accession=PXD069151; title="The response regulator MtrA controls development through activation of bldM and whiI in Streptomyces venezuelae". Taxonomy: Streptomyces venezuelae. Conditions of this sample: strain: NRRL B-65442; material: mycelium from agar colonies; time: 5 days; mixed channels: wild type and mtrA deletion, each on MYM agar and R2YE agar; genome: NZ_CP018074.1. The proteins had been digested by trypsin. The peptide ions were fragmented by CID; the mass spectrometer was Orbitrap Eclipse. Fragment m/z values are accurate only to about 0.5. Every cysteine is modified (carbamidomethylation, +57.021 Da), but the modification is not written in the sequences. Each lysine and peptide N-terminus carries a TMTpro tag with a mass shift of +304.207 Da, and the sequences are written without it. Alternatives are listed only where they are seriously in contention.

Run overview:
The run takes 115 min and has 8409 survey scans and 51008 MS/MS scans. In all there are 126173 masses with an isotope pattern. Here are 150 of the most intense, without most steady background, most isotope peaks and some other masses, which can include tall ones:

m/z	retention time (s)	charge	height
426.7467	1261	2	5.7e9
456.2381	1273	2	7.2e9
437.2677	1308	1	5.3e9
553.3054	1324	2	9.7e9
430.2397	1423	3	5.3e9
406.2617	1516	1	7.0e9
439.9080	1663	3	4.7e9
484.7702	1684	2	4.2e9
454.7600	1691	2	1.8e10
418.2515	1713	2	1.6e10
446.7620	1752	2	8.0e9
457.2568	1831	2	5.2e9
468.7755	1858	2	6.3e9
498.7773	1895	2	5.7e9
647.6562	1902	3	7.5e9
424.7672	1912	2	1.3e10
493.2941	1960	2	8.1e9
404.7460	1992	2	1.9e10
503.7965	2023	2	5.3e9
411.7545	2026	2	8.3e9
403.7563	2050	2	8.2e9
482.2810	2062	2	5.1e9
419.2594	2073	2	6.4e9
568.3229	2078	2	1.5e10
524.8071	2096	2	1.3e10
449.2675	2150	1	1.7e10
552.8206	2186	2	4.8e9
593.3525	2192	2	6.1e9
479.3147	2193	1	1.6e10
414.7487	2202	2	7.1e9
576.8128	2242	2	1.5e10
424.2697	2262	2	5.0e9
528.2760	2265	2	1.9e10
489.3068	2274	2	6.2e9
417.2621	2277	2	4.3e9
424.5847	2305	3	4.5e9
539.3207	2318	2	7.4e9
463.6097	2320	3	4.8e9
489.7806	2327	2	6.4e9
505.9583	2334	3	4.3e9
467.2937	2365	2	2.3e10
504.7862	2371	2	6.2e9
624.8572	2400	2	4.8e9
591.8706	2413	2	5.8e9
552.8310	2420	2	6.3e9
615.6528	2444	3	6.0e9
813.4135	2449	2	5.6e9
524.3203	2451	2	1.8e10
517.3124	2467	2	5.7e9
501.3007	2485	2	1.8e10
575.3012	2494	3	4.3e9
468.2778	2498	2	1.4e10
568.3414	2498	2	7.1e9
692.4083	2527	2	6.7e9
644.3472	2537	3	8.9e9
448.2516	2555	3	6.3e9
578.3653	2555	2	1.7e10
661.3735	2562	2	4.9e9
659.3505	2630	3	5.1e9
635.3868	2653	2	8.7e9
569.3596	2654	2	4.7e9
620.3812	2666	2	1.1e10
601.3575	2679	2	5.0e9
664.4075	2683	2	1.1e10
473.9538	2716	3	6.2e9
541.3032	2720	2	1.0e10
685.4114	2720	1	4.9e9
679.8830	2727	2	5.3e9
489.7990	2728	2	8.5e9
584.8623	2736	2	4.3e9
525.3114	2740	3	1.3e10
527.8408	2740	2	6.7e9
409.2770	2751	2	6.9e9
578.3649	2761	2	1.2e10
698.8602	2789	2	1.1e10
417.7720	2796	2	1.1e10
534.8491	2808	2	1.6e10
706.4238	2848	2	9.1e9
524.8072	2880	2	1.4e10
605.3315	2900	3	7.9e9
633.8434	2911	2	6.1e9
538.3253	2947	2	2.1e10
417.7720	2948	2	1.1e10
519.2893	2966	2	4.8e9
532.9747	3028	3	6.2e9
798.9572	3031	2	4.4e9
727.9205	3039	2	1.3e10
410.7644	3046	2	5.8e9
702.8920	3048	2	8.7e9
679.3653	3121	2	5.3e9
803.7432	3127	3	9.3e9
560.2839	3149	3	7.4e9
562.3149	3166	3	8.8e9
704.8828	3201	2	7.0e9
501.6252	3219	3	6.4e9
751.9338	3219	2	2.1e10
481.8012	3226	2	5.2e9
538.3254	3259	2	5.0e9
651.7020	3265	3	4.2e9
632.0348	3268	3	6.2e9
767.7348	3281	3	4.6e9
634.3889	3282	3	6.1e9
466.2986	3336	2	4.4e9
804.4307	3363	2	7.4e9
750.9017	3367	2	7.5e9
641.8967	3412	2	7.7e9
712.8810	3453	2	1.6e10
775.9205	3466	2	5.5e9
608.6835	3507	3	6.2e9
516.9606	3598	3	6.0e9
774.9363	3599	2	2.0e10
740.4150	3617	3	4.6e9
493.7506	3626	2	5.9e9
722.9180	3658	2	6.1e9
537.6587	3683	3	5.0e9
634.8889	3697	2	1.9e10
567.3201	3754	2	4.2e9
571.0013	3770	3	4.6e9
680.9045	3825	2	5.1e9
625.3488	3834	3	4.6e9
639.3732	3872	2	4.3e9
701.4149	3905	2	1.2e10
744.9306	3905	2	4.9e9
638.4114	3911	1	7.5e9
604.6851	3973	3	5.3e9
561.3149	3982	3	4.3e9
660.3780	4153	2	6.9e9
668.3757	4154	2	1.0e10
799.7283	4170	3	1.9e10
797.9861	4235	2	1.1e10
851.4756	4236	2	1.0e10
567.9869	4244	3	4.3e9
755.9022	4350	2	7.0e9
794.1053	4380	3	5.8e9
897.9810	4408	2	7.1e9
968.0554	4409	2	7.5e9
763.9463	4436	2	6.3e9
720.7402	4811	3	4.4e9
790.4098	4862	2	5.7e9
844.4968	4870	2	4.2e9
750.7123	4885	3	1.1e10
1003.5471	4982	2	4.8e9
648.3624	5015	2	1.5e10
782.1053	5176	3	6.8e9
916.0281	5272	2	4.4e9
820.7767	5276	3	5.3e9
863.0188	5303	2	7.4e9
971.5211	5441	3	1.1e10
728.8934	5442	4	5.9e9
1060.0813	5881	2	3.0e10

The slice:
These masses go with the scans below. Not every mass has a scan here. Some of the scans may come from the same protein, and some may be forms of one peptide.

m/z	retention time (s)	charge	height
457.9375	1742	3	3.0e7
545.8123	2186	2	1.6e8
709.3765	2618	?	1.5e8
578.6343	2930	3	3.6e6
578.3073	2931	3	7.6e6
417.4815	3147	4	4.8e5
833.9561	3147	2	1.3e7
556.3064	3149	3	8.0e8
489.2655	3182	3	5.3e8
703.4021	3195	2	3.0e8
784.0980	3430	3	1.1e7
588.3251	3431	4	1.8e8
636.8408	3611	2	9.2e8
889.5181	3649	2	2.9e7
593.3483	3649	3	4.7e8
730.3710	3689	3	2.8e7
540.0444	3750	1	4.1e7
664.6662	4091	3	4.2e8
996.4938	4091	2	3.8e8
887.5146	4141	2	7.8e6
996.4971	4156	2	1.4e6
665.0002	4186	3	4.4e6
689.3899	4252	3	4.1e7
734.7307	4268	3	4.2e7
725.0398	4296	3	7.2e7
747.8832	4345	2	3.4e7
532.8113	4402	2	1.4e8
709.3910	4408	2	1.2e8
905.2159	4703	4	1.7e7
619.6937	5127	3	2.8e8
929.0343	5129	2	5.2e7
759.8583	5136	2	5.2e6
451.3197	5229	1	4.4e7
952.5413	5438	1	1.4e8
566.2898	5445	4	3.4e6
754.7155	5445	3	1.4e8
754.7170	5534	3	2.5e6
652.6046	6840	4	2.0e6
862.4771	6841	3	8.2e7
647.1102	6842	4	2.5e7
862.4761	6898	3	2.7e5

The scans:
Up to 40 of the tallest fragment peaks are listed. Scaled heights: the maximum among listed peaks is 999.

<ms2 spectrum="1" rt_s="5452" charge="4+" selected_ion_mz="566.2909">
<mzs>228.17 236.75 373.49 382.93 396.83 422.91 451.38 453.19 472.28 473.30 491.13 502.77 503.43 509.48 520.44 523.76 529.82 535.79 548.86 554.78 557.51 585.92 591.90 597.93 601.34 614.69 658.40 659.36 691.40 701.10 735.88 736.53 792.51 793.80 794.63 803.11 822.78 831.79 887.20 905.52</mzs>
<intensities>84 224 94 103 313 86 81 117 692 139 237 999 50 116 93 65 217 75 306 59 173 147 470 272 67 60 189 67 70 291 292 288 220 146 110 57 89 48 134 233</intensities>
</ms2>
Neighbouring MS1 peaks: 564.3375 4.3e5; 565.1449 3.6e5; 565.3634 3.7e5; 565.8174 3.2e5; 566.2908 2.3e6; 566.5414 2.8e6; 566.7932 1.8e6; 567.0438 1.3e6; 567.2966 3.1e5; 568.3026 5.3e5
Best match: DLTGTPFPLGDWGEPAER (confidence 0.90)
Source protein: SMODS and SLOG-associating 2TM effector domain-containing protein (DEJ46_21290, A0A5P2ATH0)
Explained peaks: y4 = 472.28; b5²⁺ = 396.83; y13²⁺ = 735.88; b11-H2O²⁺ = 701.10; y4²⁺ = 236.75; b5 = 792.51; y6 = 658.40; y4 M+1 = 473.30; b14-H2O²⁺ = 887.20; y7²⁺ = 422.91; b4 = 691.40; y6 M+1 = 659.36; y5 = 601.34; b12²⁺ = 803.11; b13²⁺ = 831.79

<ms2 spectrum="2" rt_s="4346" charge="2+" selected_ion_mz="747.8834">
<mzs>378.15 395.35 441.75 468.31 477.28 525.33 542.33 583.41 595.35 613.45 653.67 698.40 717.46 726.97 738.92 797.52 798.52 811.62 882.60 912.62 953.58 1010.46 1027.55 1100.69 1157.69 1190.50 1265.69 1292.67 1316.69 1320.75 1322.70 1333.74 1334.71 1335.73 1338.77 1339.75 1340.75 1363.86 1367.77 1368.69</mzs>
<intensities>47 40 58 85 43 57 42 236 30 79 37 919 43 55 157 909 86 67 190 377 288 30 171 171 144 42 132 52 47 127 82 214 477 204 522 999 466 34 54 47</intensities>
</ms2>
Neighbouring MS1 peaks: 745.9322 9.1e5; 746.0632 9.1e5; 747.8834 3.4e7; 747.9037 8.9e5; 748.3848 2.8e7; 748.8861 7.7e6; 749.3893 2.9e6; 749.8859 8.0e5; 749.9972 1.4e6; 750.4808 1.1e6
Best match: YDDLAAFGYR (confidence 0.99)
Source protein: Cell division protein FtsK (DEJ49_27255, A0A5P2CR31)
Explained peaks: b3 = 698.40; y7 = 797.52; y8 = 912.62; b6 = 953.58; b2 = 583.41; b5 = 882.60; y9 = 1027.55; b7 = 1100.69; p-H2O²⁺ = 738.92; b8 = 1157.69; b9 = 1320.75; y7 M+1 = 798.52; b1 = 468.31; y5 = 613.45; b4 = 811.62; y4-NH3 = 525.33; a9 = 1292.67; y4 = 542.33; y3 = 395.35; y9-NH3 = 1010.46; y5-H2O = 595.35

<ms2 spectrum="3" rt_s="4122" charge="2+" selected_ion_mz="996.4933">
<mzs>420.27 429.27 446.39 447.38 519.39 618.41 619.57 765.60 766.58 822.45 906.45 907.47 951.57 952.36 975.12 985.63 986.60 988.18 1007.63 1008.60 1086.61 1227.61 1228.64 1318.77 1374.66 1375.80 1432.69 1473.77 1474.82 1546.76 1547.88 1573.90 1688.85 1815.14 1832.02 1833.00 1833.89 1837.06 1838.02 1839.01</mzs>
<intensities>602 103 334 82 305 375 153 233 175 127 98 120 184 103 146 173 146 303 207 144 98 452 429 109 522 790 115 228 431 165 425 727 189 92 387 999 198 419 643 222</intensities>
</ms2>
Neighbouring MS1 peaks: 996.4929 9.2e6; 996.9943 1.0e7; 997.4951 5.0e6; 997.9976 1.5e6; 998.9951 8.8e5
Best match: DVVFGYTCANDVTAR (confidence 0.99)
Source protein: FAA hydrolase family protein (DEJ46_11395, A0A5P2ANN8)
Explained peaks: b1 = 420.27; y12 = 1374.66; y11 = 1227.61; y11 M+1 = 1228.64; b3 = 618.41; y4 = 446.39; b2 = 519.39; b4 = 765.60; y13 = 1473.77; y9 = 1007.63; b6 = 985.63; b11 = 1546.76; b3 M+1 = 619.57; y9 M+1 = 1008.60; b5 = 822.45; y4-NH3 = 429.27; y8 = 906.45; b7 = 1086.61; y4 M+1 = 447.38

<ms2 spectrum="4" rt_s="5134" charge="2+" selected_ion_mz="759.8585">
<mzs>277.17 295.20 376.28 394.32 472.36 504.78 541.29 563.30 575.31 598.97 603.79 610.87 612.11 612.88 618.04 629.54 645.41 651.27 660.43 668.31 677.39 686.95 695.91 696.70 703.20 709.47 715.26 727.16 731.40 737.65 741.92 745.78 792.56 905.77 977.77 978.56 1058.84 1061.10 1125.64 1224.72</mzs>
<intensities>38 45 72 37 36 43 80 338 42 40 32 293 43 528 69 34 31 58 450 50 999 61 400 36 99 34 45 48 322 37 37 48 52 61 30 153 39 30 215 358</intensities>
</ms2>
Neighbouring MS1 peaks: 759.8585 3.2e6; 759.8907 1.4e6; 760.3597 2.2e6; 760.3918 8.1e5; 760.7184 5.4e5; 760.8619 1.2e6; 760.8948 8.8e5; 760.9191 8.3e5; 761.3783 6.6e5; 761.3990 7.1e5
Best match: AETADWM[+15.9949]VEF (confidence 0.99)
Source protein: SMODS and SLOG-associating 2TM effector domain-containing protein (DEJ46_21290, A0A5P2ATH0)
Explained peaks: b4 = 677.39; b8 = 1224.72; b7 = 1125.64; b6 = 978.56; y4 = 541.29; b5 = 792.56; y2 = 295.20; y2-H2O = 277.17; y3 = 394.32; y5-H2O = 709.47

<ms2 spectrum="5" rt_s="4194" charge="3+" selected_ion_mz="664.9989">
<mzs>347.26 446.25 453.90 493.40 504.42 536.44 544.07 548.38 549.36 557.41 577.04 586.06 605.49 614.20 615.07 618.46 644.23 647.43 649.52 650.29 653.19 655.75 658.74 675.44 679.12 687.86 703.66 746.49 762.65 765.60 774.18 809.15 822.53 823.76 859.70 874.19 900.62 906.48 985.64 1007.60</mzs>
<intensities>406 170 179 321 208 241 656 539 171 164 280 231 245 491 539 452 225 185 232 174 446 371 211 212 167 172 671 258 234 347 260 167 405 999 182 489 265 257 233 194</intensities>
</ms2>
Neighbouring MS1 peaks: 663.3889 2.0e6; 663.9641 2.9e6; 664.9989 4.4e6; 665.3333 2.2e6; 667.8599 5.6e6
Best match: DVVFGYTCANDVTAR isolated at M+1 (confidence 0.99)
Source protein: FAA hydrolase family protein (DEJ46_11395, A0A5P2ANN8)
Explained peaks: b12²⁺ = 823.76; b7²⁺ = 544.07; y11²⁺ = 614.20; b13²⁺ = 874.19; b3 = 618.46; y3 = 347.26; b5 = 822.53; b4 = 765.60; b14-H2O²⁺ = 900.62; b11²⁺ = 774.18; y7 = 746.49; y8 = 906.48; y11-H2O²⁺ = 605.49; b6 = 985.64; y10²⁺ = 586.06; y6 = 675.44; p-H2O³⁺ = 658.74; y9²⁺ = 504.42; y9 = 1007.60; y8²⁺ = 453.90; y12²⁺ = 687.86; y4 = 446.25

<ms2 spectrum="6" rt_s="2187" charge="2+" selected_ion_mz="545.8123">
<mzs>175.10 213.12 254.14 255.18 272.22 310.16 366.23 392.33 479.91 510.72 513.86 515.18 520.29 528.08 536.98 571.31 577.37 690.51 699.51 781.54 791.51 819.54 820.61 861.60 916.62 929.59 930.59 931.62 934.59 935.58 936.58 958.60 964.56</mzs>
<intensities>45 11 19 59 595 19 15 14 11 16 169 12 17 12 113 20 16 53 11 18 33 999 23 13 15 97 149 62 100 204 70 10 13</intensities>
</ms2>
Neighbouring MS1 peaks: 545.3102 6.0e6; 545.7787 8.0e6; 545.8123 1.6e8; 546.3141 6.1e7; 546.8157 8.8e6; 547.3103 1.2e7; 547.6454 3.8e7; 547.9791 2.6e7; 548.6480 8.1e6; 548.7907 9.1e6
Best match: SQGIEPR (confidence 0.99)
Source protein: LysR family transcriptional regulator (DEJ46_33335, A0A5P2B0V2)
Explained peaks: b5 = 819.54; y2 = 272.22; p-H2O²⁺ = 536.98; y2-NH3 = 255.18; b4 = 690.51; y1 = 175.10; a5 = 791.51; b5 M+1 = 820.61

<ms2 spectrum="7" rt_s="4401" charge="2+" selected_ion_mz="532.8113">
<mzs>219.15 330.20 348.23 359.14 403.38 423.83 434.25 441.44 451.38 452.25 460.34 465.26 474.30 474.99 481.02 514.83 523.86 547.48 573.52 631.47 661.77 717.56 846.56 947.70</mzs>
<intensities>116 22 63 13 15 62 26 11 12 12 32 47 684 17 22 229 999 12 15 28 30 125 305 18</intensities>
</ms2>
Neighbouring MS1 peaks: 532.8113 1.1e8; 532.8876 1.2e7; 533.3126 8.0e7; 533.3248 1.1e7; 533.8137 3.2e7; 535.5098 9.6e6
Best match: ELGIETV (confidence 0.99)
Source protein: Large ribosomal subunit protein uL29 (rpmC, A0A5P2ARB9)
Explained peaks: p-H2O²⁺ = 523.86; b5 = 846.56; b4 = 717.56; y2 = 219.15; y3 = 348.23; y6 = 631.47; b1 = 434.25; y3-H2O = 330.20; b6 = 947.70

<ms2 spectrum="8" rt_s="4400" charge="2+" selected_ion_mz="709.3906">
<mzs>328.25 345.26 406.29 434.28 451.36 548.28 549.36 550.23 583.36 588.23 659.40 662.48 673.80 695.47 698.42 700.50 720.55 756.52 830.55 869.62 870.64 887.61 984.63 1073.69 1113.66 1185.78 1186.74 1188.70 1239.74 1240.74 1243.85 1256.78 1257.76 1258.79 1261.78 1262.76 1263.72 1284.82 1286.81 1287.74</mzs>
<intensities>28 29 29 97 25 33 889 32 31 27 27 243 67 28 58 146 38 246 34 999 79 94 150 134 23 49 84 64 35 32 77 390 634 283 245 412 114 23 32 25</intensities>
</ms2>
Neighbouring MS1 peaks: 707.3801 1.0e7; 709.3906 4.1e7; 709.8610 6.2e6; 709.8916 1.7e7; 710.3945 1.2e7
Best match: EDLPAGWLGR (confidence 0.99)
Source protein: NADH-quinone oxidoreductase subunit D (nuoD, A0A5P2AV16)
Explained peaks: y8 = 869.62; b2 = 549.36; y7 = 756.52; b3 = 662.48; y9 = 984.63; p-H2O²⁺ = 700.50; b7 = 1073.69; b1 = 434.28; b6 = 887.61; b8 = 1186.74; y8 M+1 = 870.64; b9 = 1243.85; b5 = 830.55; b2 M+1 = 550.23; a1 = 406.29; y3 = 345.26; y3-NH3 = 328.25; y6 = 659.40

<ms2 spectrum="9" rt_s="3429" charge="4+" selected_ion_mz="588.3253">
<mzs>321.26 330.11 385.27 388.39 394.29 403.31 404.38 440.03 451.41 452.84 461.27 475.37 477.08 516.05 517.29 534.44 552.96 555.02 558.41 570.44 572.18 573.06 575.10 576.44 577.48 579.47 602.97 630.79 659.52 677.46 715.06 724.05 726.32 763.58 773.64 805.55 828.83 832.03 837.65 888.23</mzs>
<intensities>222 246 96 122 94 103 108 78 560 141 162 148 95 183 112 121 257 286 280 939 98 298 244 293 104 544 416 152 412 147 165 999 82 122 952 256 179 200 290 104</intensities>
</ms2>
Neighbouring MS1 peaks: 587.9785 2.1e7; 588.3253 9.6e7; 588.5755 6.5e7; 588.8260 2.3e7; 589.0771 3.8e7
Best match: VATTQVELHLEHLQQGSR (confidence 0.99)
Source protein: L-lysine N6-monooxygenase MbtG (DEJ46_29820, A0A5P2AXM7)
Explained peaks: y12²⁺ = 724.05; y13²⁺ = 773.64; y10²⁺ = 602.97; y11²⁺ = 659.52; b3 = 576.44; y14²⁺ = 837.65; b3-H2O = 558.41; b5 = 805.55; b12²⁺ = 832.03; b2 = 475.37; b4 = 677.46; b11²⁺ = 763.58; y9²⁺ = 534.44; b1 = 404.38; y15²⁺ = 888.23; b3 M+1 = 577.48; y11³⁺ = 440.03

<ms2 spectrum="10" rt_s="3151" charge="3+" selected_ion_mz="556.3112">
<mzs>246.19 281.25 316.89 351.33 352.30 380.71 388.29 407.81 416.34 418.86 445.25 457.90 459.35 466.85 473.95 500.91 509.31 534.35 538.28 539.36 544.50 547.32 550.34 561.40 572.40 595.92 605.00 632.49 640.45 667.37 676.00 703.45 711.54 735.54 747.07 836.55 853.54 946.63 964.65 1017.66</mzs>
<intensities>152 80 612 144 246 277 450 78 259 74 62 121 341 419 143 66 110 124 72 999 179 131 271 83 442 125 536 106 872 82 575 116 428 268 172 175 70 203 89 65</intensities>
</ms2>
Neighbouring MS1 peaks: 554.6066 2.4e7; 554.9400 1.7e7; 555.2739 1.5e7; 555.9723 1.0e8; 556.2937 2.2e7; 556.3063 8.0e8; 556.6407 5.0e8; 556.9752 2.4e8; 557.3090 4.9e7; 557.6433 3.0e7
Best match: QQAAGATYIAAAAR (confidence 0.99)
Source protein: Secreted protein (DEJ49_01335, A0A5P2CAJ2)
Explained peaks: b8-H2O²⁺ = 539.36; b10²⁺ = 640.45; b3²⁺ = 316.89; b11²⁺ = 676.00; b9²⁺ = 605.00; y4 = 388.29; y6 = 572.40; b12²⁺ = 711.54; b7²⁺ = 466.85; y5 = 459.35; p-H2O³⁺ = 550.34; y7 = 735.54; b6²⁺ = 416.34; b4²⁺ = 352.30; y8 = 836.55; b13²⁺ = 747.07; y2 = 246.19; y10-H2O²⁺ = 473.95; b9-H2O²⁺ = 595.92; b7-H2O²⁺ = 457.90; b4 = 703.45; y11-H2O²⁺ = 509.31; b3 = 632.49; y10 = 964.65; b2 = 561.40; b2²⁺ = 281.25; y8²⁺ = 418.86; y11-H2O = 1017.66; y9-H2O²⁺ = 445.25

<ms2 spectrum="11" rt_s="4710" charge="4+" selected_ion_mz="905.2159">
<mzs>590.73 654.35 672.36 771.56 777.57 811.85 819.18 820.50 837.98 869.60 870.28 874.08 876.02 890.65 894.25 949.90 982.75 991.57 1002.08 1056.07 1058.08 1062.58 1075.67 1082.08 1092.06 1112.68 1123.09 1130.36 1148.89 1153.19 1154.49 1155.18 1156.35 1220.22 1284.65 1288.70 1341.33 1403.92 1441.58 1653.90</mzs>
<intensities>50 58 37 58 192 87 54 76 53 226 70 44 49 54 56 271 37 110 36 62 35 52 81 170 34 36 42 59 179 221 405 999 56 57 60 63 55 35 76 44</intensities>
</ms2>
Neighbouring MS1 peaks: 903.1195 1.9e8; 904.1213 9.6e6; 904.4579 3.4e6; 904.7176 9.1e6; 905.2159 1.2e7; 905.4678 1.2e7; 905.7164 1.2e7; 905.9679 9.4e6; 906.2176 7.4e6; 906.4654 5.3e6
Best match: KLSLEQSLEFCRDDECVEVTPEAVR (confidence 0.99)
Source protein: Large ribosomal subunit assembly factor BipA (typA, A0A5P2BFR3)
Explained peaks: b18³⁺ = 949.90; b14³⁺ = 777.57; b24³⁺ = 1148.89; y16²⁺ = 991.57; y11 = 1288.70; y17²⁺ = 1056.07; y21²⁺ = 1284.65; y7 = 771.56; y20²⁺ = 1220.22; y22²⁺ = 1341.33; b9²⁺ = 819.18; y14²⁺ = 837.98; y6 = 672.36; y18²⁺ = 1112.68

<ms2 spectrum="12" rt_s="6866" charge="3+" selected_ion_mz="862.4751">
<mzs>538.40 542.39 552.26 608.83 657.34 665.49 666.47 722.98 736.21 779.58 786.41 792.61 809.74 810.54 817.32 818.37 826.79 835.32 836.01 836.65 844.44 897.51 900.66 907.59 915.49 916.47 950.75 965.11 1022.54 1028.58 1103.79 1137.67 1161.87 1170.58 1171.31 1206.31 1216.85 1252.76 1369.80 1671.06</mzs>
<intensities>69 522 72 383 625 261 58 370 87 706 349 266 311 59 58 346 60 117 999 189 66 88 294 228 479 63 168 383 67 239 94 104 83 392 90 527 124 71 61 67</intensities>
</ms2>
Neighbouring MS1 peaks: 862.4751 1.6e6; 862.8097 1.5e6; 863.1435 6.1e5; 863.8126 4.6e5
Best match: AGFIVDPVILDLIEEDPQAAR (confidence 0.90)
Source protein: 3-dehydroquinate synthase (aroB, C3VNF5)
Explained peaks: b13²⁺ = 836.01; b12²⁺ = 779.58; y6 = 657.34; b20²⁺ = 1206.31; y5 = 542.39; y8 = 915.49; b19²⁺ = 1170.58; b15²⁺ = 965.11; b11²⁺ = 722.98; y7 = 786.41; b14²⁺ = 900.66; b5 = 792.61; b10²⁺ or a4 = 665.49; y9 = 1028.58; b6 = 907.59; b9 = 1216.85; b8 = 1103.79; y16²⁺ or y8-H2O = 897.51; b19-H2O²⁺ = 1161.87; b13 = 1671.06; b16²⁺ = 1022.54; y8 M+1 = 916.47; y12 = 1369.80

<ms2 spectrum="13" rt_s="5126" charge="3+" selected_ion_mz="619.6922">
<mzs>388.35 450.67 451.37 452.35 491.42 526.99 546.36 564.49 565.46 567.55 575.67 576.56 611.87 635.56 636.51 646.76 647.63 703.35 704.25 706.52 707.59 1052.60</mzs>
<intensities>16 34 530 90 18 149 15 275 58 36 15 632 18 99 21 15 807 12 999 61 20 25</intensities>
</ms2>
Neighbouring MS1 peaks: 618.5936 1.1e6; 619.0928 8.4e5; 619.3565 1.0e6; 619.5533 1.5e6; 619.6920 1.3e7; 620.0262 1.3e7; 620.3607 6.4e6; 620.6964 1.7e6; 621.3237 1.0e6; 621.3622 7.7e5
Best match: EGVFDEAVAAIK (confidence 0.99)
Source protein: Adenosyl-hopene transferase HpnH (hpnH, A0A5P2CXW5)
Explained peaks: b11²⁺ = 704.25; b10²⁺ = 647.63; b8²⁺ = 576.56; y1 = 451.37; y2 = 564.49; b7²⁺ = 526.99; y3 = 635.56; y1 M+1 = 452.35; y4 = 706.52; y2 M+1 = 565.46; b8-H2O²⁺ = 567.55; b7 = 1052.60; y3 M+1 = 636.51; y4 M+1 = 707.59

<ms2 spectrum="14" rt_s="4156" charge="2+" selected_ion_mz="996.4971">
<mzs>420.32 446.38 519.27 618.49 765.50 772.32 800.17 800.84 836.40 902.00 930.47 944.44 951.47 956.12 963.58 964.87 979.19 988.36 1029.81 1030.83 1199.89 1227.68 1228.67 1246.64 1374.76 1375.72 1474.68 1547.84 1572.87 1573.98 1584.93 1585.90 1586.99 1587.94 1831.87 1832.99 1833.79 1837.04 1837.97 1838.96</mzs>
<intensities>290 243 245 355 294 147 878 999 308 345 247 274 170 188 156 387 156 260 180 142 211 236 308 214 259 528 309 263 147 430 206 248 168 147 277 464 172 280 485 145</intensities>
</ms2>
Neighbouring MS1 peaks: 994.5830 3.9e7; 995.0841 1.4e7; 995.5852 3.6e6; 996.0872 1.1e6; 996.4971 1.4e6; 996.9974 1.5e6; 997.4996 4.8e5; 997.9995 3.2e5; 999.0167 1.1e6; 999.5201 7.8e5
The same precursor as scan 3. The peaks in common include scan 3's b1, b2, b3, b4, y4, y11 and y12.
Best match: DVVFGYTCANDVTAR (confidence 0.90)
Source protein: FAA hydrolase family protein (DEJ46_11395, A0A5P2ANN8)
Explained peaks: b3 = 618.49; b8-H2O = 1228.67; b4 = 765.50; b1 = 420.32; p-NH3²⁺ = 988.36; y12 = 1374.76; b2 = 519.27; y4 = 446.38; y11 = 1227.68; b8 = 1246.64; y14 = 1572.87

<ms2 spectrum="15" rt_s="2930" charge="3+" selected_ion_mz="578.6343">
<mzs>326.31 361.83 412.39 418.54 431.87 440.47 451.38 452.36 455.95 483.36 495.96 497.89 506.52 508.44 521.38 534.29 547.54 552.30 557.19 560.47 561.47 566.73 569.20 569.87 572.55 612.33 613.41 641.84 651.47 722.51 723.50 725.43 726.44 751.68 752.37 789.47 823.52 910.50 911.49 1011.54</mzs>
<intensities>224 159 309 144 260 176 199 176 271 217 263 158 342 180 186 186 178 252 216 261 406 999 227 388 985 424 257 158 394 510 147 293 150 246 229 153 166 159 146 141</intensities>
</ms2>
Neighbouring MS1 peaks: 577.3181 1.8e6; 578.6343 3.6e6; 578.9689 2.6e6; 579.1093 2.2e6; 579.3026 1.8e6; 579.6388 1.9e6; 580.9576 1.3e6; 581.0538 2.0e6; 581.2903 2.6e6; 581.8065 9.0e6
Best match: FQAATGQ[+0.9840]LENHGR (confidence 0.75) or FQAATGQLEN[+0.9840]HGR (confidence 0.15)
The fragments leave the site open.
Source protein: Large ribosomal subunit protein uL29 (rpmC, A0A5P2ARB9)
Explained peaks, taking the likeliest candidate: b4 = 722.51; y5 = 612.33; b3 = 651.47; b5²⁺ = 412.39; y6 = 725.43; b6-H2O²⁺ = 431.87; y4 = 483.36; b5 = 823.52; y12²⁺ = 641.84; y6 M+1 = 726.44; b4 M+1 = 723.50

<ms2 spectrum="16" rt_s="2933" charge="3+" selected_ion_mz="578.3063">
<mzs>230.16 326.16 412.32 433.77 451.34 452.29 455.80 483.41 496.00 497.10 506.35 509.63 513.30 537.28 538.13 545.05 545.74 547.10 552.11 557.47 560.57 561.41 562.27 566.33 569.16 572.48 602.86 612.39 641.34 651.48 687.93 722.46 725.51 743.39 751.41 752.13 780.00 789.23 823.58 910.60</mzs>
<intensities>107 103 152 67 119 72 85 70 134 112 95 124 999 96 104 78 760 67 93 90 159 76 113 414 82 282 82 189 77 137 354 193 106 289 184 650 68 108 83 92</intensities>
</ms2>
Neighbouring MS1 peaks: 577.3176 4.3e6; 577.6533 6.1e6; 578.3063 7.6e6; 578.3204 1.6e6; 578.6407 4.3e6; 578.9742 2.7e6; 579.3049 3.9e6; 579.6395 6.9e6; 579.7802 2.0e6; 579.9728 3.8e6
Best match: FQAATGQLENHGR (confidence 0.99)
Source protein: Large ribosomal subunit protein uL29 (rpmC, A0A5P2ARB9)
Explained peaks: p-H2O³⁺ = 572.48; b4 = 722.46; y5 = 612.39; b11²⁺ = 751.41; b3 = 651.48; b7-H2O²⁺ = 496.00; y6 = 725.51; y9²⁺ = 506.35; y8 = 910.60; y8²⁺ = 455.80; b5 = 823.58; y12²⁺ = 641.34; y4 = 483.41; b12²⁺ = 780.00

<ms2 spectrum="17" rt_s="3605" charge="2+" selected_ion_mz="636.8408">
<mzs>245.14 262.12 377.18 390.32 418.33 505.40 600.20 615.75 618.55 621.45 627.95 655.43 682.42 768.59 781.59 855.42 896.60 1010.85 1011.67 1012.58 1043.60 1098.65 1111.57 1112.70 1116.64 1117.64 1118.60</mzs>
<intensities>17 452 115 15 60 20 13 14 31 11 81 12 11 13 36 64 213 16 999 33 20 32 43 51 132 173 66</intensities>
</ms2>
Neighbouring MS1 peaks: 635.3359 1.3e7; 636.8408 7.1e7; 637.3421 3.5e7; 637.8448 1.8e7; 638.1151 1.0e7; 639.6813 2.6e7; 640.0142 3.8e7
Best match: LSLYDDSR (confidence 0.99)
Source protein: Adenosine kinase (DEJ46_35350, A0A5P2AZN2)
Explained peaks: b6 = 1011.67; y2 = 262.12; b5 = 896.60; y3 = 377.18; p-H2O²⁺ = 627.95; y7 = 855.42; b1 = 418.33; b4 = 781.59; b6 M+1 = 1012.58; b7 = 1098.65; b3 = 618.55; b2 = 505.40

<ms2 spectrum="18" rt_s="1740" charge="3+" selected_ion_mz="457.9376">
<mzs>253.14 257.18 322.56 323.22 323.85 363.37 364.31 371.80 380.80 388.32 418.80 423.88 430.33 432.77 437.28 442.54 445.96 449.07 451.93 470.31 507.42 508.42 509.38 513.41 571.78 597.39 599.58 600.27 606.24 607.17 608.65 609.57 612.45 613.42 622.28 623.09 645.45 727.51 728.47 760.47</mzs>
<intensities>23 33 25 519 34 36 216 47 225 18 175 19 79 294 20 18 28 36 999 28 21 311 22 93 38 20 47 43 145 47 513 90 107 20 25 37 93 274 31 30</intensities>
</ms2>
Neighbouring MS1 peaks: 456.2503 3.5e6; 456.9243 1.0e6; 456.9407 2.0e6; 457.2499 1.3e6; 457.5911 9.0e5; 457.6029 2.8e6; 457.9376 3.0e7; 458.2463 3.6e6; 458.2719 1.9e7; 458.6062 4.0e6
Best match: AHVDHGK (confidence 0.95)
Source protein: Large ribosomal subunit assembly factor BipA (typA, A0A5P2BFR3)
Explained peaks: p-H2O³⁺ = 451.93; y3²⁺ = 323.22; y2 = 508.42; b5²⁺ = 432.77; b4 = 727.51; y4²⁺ = 380.80; b4²⁺ = 364.31; b3 = 612.45; b2 = 513.41; y3 = 645.45; y5²⁺ = 430.33; b2²⁺ = 257.18; b4 M+1 = 728.47; y4 = 760.47; y2 M+1 = 509.38; b3 M+1 = 613.42

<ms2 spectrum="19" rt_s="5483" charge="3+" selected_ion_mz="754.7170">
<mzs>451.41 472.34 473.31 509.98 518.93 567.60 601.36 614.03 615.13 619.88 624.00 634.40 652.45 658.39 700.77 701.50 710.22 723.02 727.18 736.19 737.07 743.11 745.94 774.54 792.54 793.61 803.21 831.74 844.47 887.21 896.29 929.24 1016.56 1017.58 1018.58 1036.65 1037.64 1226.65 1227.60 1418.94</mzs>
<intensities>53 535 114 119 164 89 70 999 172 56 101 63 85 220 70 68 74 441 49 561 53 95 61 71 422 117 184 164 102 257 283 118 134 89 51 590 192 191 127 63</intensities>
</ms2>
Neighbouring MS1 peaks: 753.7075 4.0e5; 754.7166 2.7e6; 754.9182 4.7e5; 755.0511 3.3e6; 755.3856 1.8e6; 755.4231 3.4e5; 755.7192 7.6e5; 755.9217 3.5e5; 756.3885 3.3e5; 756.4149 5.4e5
Same neutral mass as scan 1, at another charge. Shared peaks include scan 1's b5, b12²⁺, b13²⁺, y4, y5, y6 and y13²⁺.
Best match: DLTGTPFPLGDWGEPAER (confidence 0.90)
Source protein: SMODS and SLOG-associating 2TM effector domain-containing protein (DEJ46_21290, A0A5P2ATH0)
Explained peaks: y11²⁺ = 614.03; b7 = 1036.65; y13²⁺ = 736.19; y4 = 472.34; b5 = 792.54; b14²⁺ = 896.29; b14-H2O²⁺ = 887.21; y6 = 658.39; b7 M+1 = 1037.64; y11 = 1226.65; b12²⁺ = 803.21; b7²⁺ = 518.93; b13²⁺ = 831.74; y9 = 1016.56; y11 M+1 = 1227.60; b5 M+1 = 793.61; y4 M+1 = 473.31; y7 = 844.47; b9²⁺ = 624.00; y9 M+1 = 1017.58; b8²⁺ = 567.60; b10²⁺ = 652.45; b11²⁺ = 710.22; b5-H2O = 774.54; y5 = 601.36; b3 = 634.40; b11 = 1418.94

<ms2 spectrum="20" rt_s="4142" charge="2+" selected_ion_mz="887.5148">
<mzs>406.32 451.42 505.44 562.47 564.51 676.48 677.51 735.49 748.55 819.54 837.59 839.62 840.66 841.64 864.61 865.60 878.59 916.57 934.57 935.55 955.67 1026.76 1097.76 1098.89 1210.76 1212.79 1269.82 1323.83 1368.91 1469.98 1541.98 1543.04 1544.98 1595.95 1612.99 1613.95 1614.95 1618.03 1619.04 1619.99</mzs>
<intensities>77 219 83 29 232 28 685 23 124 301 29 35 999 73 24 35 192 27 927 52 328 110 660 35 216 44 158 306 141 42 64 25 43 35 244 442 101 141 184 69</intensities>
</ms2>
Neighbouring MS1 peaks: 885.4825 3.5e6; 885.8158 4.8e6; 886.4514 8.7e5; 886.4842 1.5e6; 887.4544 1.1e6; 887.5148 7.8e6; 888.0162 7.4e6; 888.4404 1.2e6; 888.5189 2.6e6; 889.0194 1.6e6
Best match: TVGDAADYILK (confidence 0.99)
Source protein: Acyl carrier protein (acpP, A0A5P2DJX8)
Explained peaks: y4 = 840.66; b7 = 934.57; b4 or y3 = 677.51; y7 = 1097.76; y5 = 955.67; b10 = 1323.83; b6 = 819.54; y2 = 564.51; y1 = 451.42; b9 = 1210.76; p-H2O²⁺ = 878.59; y9 = 1269.82; y10 = 1368.91; b5 = 748.55; y6 = 1026.76; b2 = 505.44; b1 = 406.32; y4 M+1 = 841.64; b7 M+1 = 935.55; y8 = 1212.79; y7 M+1 = 1098.89; b3 = 562.47; b7-H2O = 916.57

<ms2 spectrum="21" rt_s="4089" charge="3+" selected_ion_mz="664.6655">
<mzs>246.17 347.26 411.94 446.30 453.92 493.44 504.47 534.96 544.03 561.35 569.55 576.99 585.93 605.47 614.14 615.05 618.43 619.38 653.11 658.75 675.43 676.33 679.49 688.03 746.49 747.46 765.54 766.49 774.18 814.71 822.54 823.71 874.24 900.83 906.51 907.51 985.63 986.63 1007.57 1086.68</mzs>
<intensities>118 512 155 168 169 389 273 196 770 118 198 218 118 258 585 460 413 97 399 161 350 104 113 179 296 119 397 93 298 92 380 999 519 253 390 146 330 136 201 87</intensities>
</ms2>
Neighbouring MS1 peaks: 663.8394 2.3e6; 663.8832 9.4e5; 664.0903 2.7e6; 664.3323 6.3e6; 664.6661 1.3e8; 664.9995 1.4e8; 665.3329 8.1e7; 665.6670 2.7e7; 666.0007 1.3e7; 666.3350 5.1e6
Same neutral mass as scan 3, in a different charge state. Recurring here: scan 3's b3, b4, b5, b6, b7, y4, y8 and y9.
Best match: DVVFGYTCANDVTAR (confidence 0.99)
Source protein: FAA hydrolase family protein (DEJ46_11395, A0A5P2ANN8)
Explained peaks: b12²⁺ = 823.71; b7²⁺ = 544.03; y11²⁺ = 614.14; b13²⁺ = 874.24; y3 = 347.26; b3 = 618.43; b4 = 765.54; y8 = 906.51; b5 = 822.54; y6 = 675.43; b6 = 985.63; b11²⁺ = 774.18; y7 = 746.49; y9²⁺ = 504.47; y11-H2O²⁺ = 605.47; y10-H2O²⁺ = 576.99; y9 = 1007.57; b7-H2O²⁺ = 534.96; y12²⁺ = 688.03; y8²⁺ = 453.92; y4 = 446.30; p-H2O³⁺ = 658.75; b5²⁺ = 411.94; y8 M+1 = 907.51; b6 M+1 = 986.63; y7 M+1 = 747.46; y2 = 246.17; y5 = 561.35; y10²⁺ = 585.93; y6 M+1 = 676.33; b3 M+1 = 619.38; b4 M+1 = 766.49; b12-H2O²⁺ = 814.71; b7 = 1086.68

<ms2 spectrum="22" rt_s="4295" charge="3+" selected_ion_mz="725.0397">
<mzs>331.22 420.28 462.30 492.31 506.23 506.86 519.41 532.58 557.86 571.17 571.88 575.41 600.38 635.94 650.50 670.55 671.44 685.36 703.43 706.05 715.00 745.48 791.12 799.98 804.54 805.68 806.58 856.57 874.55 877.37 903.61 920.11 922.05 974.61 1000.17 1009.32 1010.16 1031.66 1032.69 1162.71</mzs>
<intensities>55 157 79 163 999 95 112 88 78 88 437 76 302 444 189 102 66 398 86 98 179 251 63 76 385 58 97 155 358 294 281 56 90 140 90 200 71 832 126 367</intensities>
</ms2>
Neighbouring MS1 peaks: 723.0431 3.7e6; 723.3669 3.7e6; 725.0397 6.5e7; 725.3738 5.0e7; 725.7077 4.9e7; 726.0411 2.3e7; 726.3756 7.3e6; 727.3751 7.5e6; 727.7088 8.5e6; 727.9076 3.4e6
Best match: DVPEEHMGAVTQLMGVR (confidence 0.99)
Source protein: Large ribosomal subunit assembly factor BipA (typA, A0A5P2BFR3)
Explained peaks: b6²⁺ = 506.23; y10 = 1031.66; b9²⁺ = 635.94; b7²⁺ = 571.88; b10²⁺ = 685.36; y7 = 804.54; y11 = 1162.71; b5 = 874.55; b8²⁺ = 600.38; y16²⁺ = 877.37; y8 = 903.61; b4 = 745.48; y12²⁺ = 650.50; y13²⁺ = 715.00; b1 = 420.28; b13²⁺ or b5-H2O = 856.57; y9 = 974.61; y10 M+1 = 1032.69; b2 = 519.41; y13-H2O²⁺ = 706.05; b16²⁺ = 1000.17; b14²⁺ = 922.05; y6 = 703.43; y4 = 462.30; y5 = 575.41; b12²⁺ = 799.98; b12-H2O²⁺ = 791.12; y7 M+1 = 805.68; y3 = 331.22

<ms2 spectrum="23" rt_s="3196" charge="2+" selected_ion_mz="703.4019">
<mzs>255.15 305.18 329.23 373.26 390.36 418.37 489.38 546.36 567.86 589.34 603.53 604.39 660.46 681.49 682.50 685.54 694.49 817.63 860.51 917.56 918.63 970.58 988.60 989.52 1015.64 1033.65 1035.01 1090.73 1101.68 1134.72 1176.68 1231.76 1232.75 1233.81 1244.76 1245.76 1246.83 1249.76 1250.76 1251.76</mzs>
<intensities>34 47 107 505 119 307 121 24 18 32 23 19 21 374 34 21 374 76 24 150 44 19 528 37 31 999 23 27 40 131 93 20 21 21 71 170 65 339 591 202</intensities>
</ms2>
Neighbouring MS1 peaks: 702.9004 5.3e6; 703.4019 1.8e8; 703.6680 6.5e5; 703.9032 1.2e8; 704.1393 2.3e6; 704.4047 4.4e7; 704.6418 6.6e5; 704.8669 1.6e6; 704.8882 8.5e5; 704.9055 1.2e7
Best match: IAGGTITDTPR (confidence 0.99)
Source protein: beta-N-acetylhexosaminidase (DEJ46_25595, A0A5P2AWP5)
Explained peaks: b8 = 1033.65; y10 = 988.60; y3 = 373.26; p-H2O²⁺ = 694.49; b1 = 418.37; y9 = 917.56; b9 = 1134.72; b2 = 489.38; a1 = 390.36; b6 = 817.63; b7 = 918.63; y10 M+1 = 989.52; y2-NH3 = 255.15; y5 = 589.34; b8-H2O = 1015.64; y8 = 860.51; b3 = 546.36; b4 = 603.53; y6-NH3 = 685.54; b10 = 1231.76; y10-H2O = 970.58

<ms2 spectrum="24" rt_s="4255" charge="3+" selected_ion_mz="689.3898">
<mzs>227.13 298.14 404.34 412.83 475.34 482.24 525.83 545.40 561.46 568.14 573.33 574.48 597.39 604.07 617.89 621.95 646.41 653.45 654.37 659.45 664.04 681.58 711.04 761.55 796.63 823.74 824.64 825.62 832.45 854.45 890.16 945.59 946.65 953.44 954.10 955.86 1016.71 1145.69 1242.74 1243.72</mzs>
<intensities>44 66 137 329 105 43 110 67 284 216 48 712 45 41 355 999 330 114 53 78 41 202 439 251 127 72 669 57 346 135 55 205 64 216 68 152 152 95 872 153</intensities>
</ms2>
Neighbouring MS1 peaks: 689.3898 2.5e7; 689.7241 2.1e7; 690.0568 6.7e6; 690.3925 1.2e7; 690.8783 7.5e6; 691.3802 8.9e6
Best match: VAVIHPEALADTGEALR (confidence 0.99)
Source protein: 3-dehydroquinate synthase (aroB, C3VNF5)
Explained peaks: y12²⁺ = 621.95; y12 = 1242.74; b3 = 574.48; b5 = 824.64; b11²⁺ = 711.04; b9²⁺ = 617.89; y8 = 832.45; y6 = 646.41; b5²⁺ = 412.83; b8²⁺ = 561.46; y7 or b12²⁺ = 761.55; y9 = 945.59; y13-H2O²⁺ = 681.58; y12 M+1 = 1243.72; y10 = 1016.71; b1 = 404.34; b14²⁺ = 854.45; y15²⁺ or a5 = 796.63; b10²⁺ = 653.45; b2 = 475.34; y11 = 1145.69; y5 = 545.40; b5 M+1 = 825.62; b15²⁺ = 890.16; y11²⁺ = 573.33

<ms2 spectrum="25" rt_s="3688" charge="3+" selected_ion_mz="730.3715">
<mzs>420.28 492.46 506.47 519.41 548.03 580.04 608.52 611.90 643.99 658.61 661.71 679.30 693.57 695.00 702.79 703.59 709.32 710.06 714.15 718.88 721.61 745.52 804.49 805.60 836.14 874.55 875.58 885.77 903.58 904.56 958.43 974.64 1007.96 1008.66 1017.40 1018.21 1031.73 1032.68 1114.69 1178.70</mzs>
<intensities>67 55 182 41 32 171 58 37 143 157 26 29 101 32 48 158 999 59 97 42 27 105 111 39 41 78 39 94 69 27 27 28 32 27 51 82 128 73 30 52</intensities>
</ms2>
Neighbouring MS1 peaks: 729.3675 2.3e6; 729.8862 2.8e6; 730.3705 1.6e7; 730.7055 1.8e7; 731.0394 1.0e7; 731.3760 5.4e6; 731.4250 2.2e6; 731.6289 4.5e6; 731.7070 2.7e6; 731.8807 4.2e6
Relative to scan 22, the neutral mass is about 16.00 Da heavier. Recurring here: that scan's b4, b5, b6²⁺, y6, y7, y8, y9 and y10. Shifted by that mass, divided by the ion's charge: that scan's b7²⁺ to 580.04, b8²⁺ to 608.52, b9²⁺ to 643.99, b10²⁺ to 693.57, y11 to 1178.70.
Best match: DVPEEHM[+15.9949]GAVTQLMGVR (confidence 0.99)
Source protein: Large ribosomal subunit assembly factor BipA (typA, A0A5P2BFR3)
Explained peaks: b6²⁺ = 506.47; b7²⁺ = 580.04; y6 = 703.59; y12²⁺ = 658.61; b9²⁺ = 643.99; y10 = 1031.73; y7 = 804.49; b4 = 745.52; b10²⁺ = 693.57; y13-H2O²⁺ = 714.15; y16²⁺ = 885.77; b5 = 874.55; y10 M+1 = 1032.68; y8 = 903.58; b1 = 420.28; b8²⁺ = 608.52; y11 = 1178.70; y15²⁺ = 836.14; b2 = 519.41; y7 M+1 = 805.60; b5 M+1 = 875.58; y9 = 974.64; y8 M+1 = 904.56

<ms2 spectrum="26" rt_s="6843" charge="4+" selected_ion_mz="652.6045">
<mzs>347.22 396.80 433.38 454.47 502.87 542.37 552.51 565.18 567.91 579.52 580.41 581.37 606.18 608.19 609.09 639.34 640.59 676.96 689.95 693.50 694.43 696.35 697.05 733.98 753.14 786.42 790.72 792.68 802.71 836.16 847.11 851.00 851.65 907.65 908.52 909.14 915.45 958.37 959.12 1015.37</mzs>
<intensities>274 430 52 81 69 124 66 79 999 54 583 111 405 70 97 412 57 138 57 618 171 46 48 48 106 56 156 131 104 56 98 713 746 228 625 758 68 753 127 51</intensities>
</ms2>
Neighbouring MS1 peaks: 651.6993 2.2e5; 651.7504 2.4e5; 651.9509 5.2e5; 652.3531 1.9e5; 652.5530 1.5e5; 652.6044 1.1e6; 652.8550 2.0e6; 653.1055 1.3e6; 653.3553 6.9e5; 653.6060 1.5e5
Compared with scan 12, this peptide measures about 21.99 Da heavier. The peaks in common include scan 12's b5, b6, y5, y7 and y8. Moved by the same mass, divided by the ion's charge: scan 12's b11²⁺ to 733.98, b12²⁺ to 790.72, b13²⁺ to 847.11.
Best match: AGFIVDPVILDLIEEDPQAAR with a sodium ion in place of a proton (+21.982 Da); the site is not settled (confidence 0.90)
Source protein: 3-dehydroquinate synthase (aroB, C3VNF5)
Explained peaks: y17²⁺ = 958.37; y15²⁺ = 851.00; y16²⁺ = 908.52; b4 = 693.50; b3 = 580.41; b5²⁺ = 396.80; y6-H2O or y11²⁺ = 639.34; b6 = 907.65; b4 M+1 = 694.43; b12²⁺ = 790.72; b5 = 792.68; y5 = 542.37; b3 M+1 = 581.37; y13²⁺ = 753.14; y14²⁺ = 802.71; b13²⁺ = 847.11; b9²⁺ = 609.09; b6²⁺ = 454.47; b7²⁺ = 502.87; y8 = 915.45; y7 = 786.42; b2 = 433.38; b11²⁺ = 733.98; y12²⁺ = 696.35

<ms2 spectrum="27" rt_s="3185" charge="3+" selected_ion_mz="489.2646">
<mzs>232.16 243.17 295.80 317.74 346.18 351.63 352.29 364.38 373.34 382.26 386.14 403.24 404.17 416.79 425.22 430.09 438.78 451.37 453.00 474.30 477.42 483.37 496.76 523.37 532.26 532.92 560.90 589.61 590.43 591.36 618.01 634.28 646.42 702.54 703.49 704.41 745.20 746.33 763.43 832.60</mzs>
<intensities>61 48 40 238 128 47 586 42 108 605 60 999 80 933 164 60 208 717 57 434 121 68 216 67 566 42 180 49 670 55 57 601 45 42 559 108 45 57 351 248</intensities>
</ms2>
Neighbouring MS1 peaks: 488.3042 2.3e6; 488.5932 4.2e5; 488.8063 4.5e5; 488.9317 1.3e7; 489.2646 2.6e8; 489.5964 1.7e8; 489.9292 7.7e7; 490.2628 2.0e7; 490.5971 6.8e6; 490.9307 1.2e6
Best match: TALIECAGNGR (confidence 0.99)
Source protein: Sulfite oxidase (DEJ46_07345, A0A5P2AL36)
Explained peaks: y4 = 403.24; b5²⁺ = 416.79; b3 = 590.43; y7²⁺ = 382.26; y6 = 634.28; b7²⁺ = 532.26; b4 = 703.49; y5 = 474.30; y7 = 763.43; b5 = 832.60; y6²⁺ = 317.74; b6²⁺ = 496.76; y8²⁺ = 438.78; b8²⁺ = 560.90; y3 = 346.18; b2 = 477.42; b4 M+1 = 704.41; y7-H2O²⁺ = 373.34; y4 M+1 = 404.17; b7-H2O²⁺ = 523.37; y2 = 232.16; y4-NH3 = 386.14; b9²⁺ = 618.01; y7-NH3 = 746.33; b3 M+1 = 591.36; b10²⁺ = 646.42

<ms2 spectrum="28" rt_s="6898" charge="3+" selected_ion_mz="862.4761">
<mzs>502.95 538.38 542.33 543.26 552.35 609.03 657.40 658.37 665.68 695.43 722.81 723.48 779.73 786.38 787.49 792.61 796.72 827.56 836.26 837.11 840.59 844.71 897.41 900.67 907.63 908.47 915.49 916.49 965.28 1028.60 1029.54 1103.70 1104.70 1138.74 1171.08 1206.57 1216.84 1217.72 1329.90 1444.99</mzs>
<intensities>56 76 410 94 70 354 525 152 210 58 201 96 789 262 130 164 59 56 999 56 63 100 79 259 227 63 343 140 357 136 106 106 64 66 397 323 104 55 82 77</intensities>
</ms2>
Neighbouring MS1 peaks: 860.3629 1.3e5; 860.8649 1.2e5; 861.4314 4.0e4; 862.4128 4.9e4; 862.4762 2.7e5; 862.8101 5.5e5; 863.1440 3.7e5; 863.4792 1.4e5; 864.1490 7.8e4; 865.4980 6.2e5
The same precursor as scan 12. The peaks in common include scan 12's b14²⁺, b15²⁺, b20²⁺, y5, y6, y7, y8 and y9.
Best match: AGFIVDPVILDLIEEDPQAAR (confidence 0.99)
Source protein: 3-dehydroquinate synthase (aroB, C3VNF5)
Explained peaks: b13²⁺ = 836.26; b12²⁺ = 779.73; y6 = 657.40; y5 = 542.33; b19²⁺ = 1171.08; b15²⁺ = 965.28; b9²⁺ = 609.03; y8 = 915.49; b20²⁺ = 1206.57; y7 = 786.38; b14²⁺ = 900.67; b6 = 907.63; b10²⁺ = 665.68; b11²⁺ = 722.81; b5 = 792.61; y6 M+1 = 658.37; y8 M+1 = 916.49; y9 = 1028.60; y7 M+1 = 787.49; b8 = 1103.70; y9 M+1 = 1029.54; b9 = 1216.84; y5 M+1 = 543.26; b10 = 1329.90; b11 = 1444.99; b8 M+1 = 1104.70; b6 M+1 = 908.47; b7²⁺ = 502.95; b9 M+1 = 1217.72

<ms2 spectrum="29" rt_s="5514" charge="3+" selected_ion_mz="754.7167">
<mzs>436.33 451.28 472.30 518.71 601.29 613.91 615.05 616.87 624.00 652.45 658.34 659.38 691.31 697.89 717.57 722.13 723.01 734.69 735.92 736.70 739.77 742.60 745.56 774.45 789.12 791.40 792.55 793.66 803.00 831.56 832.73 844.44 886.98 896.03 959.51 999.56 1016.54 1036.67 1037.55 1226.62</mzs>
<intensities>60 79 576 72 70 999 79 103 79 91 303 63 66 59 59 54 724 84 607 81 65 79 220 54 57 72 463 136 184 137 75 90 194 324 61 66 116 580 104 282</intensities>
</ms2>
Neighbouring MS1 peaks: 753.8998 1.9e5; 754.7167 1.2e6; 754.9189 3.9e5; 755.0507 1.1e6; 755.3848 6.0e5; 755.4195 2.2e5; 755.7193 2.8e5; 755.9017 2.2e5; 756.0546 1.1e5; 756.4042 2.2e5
Same precursor as scan 19. Recurring here: scan 19's y4, y5, y6, y7, y9, y11, y11²⁺ and y13²⁺.
Best match: DLTGTPFPLGDWGEPAER (confidence 0.99)
Source protein: SMODS and SLOG-associating 2TM effector domain-containing protein (DEJ46_21290, A0A5P2ATH0)
Explained peaks: y11²⁺ = 613.91; y13²⁺ = 735.92; b7 = 1036.67; y4 = 472.30; b5 = 792.55; b14²⁺ = 896.03; y6 = 658.34; y11 = 1226.62; b14-H2O²⁺ = 886.98; b12²⁺ = 803.00; b13²⁺ = 831.56; b5 M+1 = 793.66; y9 = 1016.54; b7 M+1 = 1037.55; b10²⁺ = 652.45; y7 = 844.44; b9²⁺ = 624.00; y5 = 601.29; y9-NH3 = 999.56; b4 = 691.31; y6 M+1 = 659.38; y8 = 959.51; b5-H2O = 774.45

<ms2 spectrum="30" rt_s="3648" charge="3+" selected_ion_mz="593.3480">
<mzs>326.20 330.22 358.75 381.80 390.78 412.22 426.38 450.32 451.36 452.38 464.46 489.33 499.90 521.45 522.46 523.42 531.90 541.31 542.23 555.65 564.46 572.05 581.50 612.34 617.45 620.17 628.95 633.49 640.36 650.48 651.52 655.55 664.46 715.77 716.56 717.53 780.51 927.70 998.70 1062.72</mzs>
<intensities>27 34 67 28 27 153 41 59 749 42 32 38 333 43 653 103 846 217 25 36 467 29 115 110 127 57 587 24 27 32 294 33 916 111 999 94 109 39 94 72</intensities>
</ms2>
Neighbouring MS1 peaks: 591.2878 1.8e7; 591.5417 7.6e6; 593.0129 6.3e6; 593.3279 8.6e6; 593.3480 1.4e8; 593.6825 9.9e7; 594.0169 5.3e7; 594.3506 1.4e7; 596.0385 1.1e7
Best match: AIQVPNAEEAK (confidence 0.99)
Source protein: 3-dehydroquinate synthase (aroB, C3VNF5)
Explained peaks: b4 = 716.56; b10²⁺ = 664.46; y7²⁺ = 531.90; y1 = 451.36; y2 = 522.46; b9²⁺ = 628.95; b8²⁺ = 564.46; b7²⁺ = 499.90; y3 = 651.52; b3 = 617.45; y8²⁺ = 581.50; y4 = 780.51; y2 M+1 = 523.42; b4 M+1 = 717.53; b7 = 998.70; y7 = 1062.72; y1 M+1 = 452.38; y5²⁺ = 426.38; b6 = 927.70; b2 = 489.33; b10-H2O²⁺ = 655.55; b6²⁺ = 464.46; y3²⁺ = 326.20; y4²⁺ = 390.78; y3-H2O = 633.49

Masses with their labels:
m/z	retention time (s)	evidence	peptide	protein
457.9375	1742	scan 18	AHVDHGK	typA
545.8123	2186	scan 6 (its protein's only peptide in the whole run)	SQGIEPR	LysR family transcriptional regulator (A0A5P2B0V2) (rests on one peptide)
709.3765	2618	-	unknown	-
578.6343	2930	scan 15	FQAATGQ[+0.9840]LENHGR (site uncertain)	rpmC
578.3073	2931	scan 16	FQAATGQLENHGR	rpmC
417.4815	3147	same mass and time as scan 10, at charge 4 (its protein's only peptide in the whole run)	QQAAGATYIAAAAR	Secreted protein (A0A5P2CAJ2) (rests on one peptide)
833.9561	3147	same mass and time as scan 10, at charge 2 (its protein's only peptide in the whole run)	QQAAGATYIAAAAR	Secreted protein (A0A5P2CAJ2) (rests on one peptide)
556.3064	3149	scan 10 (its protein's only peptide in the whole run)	QQAAGATYIAAAAR	Secreted protein (A0A5P2CAJ2) (rests on one peptide)
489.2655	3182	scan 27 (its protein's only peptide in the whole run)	TALIECAGNGR	Sulfite oxidase (A0A5P2AL36) (rests on one peptide)
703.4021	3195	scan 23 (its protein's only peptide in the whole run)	IAGGTITDTPR	beta-N-acetylhexosaminidase (A0A5P2AWP5) (rests on one peptide)
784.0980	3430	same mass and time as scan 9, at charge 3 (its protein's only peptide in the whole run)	VATTQVELHLEHLQQGSR	L-lysine N6-monooxygenase MbtG (A0A5P2AXM7) (rests on one peptide)
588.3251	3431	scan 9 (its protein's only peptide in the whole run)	VATTQVELHLEHLQQGSR	L-lysine N6-monooxygenase MbtG (A0A5P2AXM7) (rests on one peptide)
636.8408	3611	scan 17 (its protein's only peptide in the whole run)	LSLYDDSR	Adenosine kinase (A0A5P2AZN2) (rests on one peptide)
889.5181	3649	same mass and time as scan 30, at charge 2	AIQVPNAEEAK	aroB
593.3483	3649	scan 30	AIQVPNAEEAK	aroB
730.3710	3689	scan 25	DVPEEHM[+15.9949]GAVTQLMGVR	typA
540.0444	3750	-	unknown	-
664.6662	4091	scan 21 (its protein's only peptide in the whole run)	DVVFGYTCANDVTAR	FAA hydrolase family protein (A0A5P2ANN8) (rests on one peptide)
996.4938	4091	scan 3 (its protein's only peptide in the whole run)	DVVFGYTCANDVTAR	FAA hydrolase family protein (A0A5P2ANN8) (rests on one peptide)
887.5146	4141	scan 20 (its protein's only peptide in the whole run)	TVGDAADYILK	acpP (rests on one peptide)
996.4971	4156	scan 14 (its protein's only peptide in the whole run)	DVVFGYTCANDVTAR	FAA hydrolase family protein (A0A5P2ANN8) (rests on one peptide)
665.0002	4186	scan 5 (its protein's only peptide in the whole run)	DVVFGYTCANDVTAR isolated at M+1	FAA hydrolase family protein (A0A5P2ANN8) (rests on one peptide)
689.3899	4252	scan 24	VAVIHPEALADTGEALR	aroB
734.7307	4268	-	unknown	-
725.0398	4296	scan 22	DVPEEHMGAVTQLMGVR	typA
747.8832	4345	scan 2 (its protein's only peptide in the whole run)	YDDLAAFGYR	Cell division protein FtsK (A0A5P2CR31) (rests on one peptide)
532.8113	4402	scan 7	ELGIETV	rpmC
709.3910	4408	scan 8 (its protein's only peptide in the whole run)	EDLPAGWLGR	nuoD (rests on one peptide)
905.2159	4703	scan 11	KLSLEQSLEFCRDDECVEVTPEAVR	typA
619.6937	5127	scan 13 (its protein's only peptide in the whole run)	EGVFDEAVAAIK	hpnH (rests on one peptide)
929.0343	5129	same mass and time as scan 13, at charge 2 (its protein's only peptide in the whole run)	EGVFDEAVAAIK	hpnH (rests on one peptide)
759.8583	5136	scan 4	AETADWM[+15.9949]VEF	SMODS and SLOG-associating 2TM effector domain-containing protein (A0A5P2ATH0)
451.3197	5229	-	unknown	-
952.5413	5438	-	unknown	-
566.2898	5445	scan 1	DLTGTPFPLGDWGEPAER	SMODS and SLOG-associating 2TM effector domain-containing protein (A0A5P2ATH0)
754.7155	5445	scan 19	DLTGTPFPLGDWGEPAER	SMODS and SLOG-associating 2TM effector domain-containing protein (A0A5P2ATH0)
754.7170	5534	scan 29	DLTGTPFPLGDWGEPAER	SMODS and SLOG-associating 2TM effector domain-containing protein (A0A5P2ATH0)
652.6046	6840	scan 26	AGFIVDPVILDLIEEDPQAAR with a sodium ion in place of a proton (+21.982 Da) (unlocalised)	aroB
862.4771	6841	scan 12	AGFIVDPVILDLIEEDPQAAR	aroB
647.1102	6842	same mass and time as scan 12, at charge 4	AGFIVDPVILDLIEEDPQAAR	aroB
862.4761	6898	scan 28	AGFIVDPVILDLIEEDPQAAR	aroB

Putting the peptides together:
- Scans 1, 4, 19 and 29: 2 peptides of SMODS and SLOG-associating 2TM effector domain-containing protein (DEJ46_21290, A0A5P2ATH0). These scans cover residues 26-43 and 190-199 of its 247 residues.
- Scans 7, 15 and 16: 2 peptides of Large ribosomal subunit protein uL29 (rpmC, A0A5P2ARB9). These scans cover residues 34-46 and 65-71 of its 74 residues.
- Scans 11, 18, 22 and 25: 3 peptides of Large ribosomal subunit assembly factor BipA (typA, A0A5P2BFR3). These scans cover residues 14-20, 435-451 and 590-614 of its 635 residues.
- Scans 12, 24, 26, 28 and 30: 3 peptides of 3-dehydroquinate synthase (aroB, C3VNF5). These scans cover residues 44-60, 72-82 and 194-214 of its 365 residues.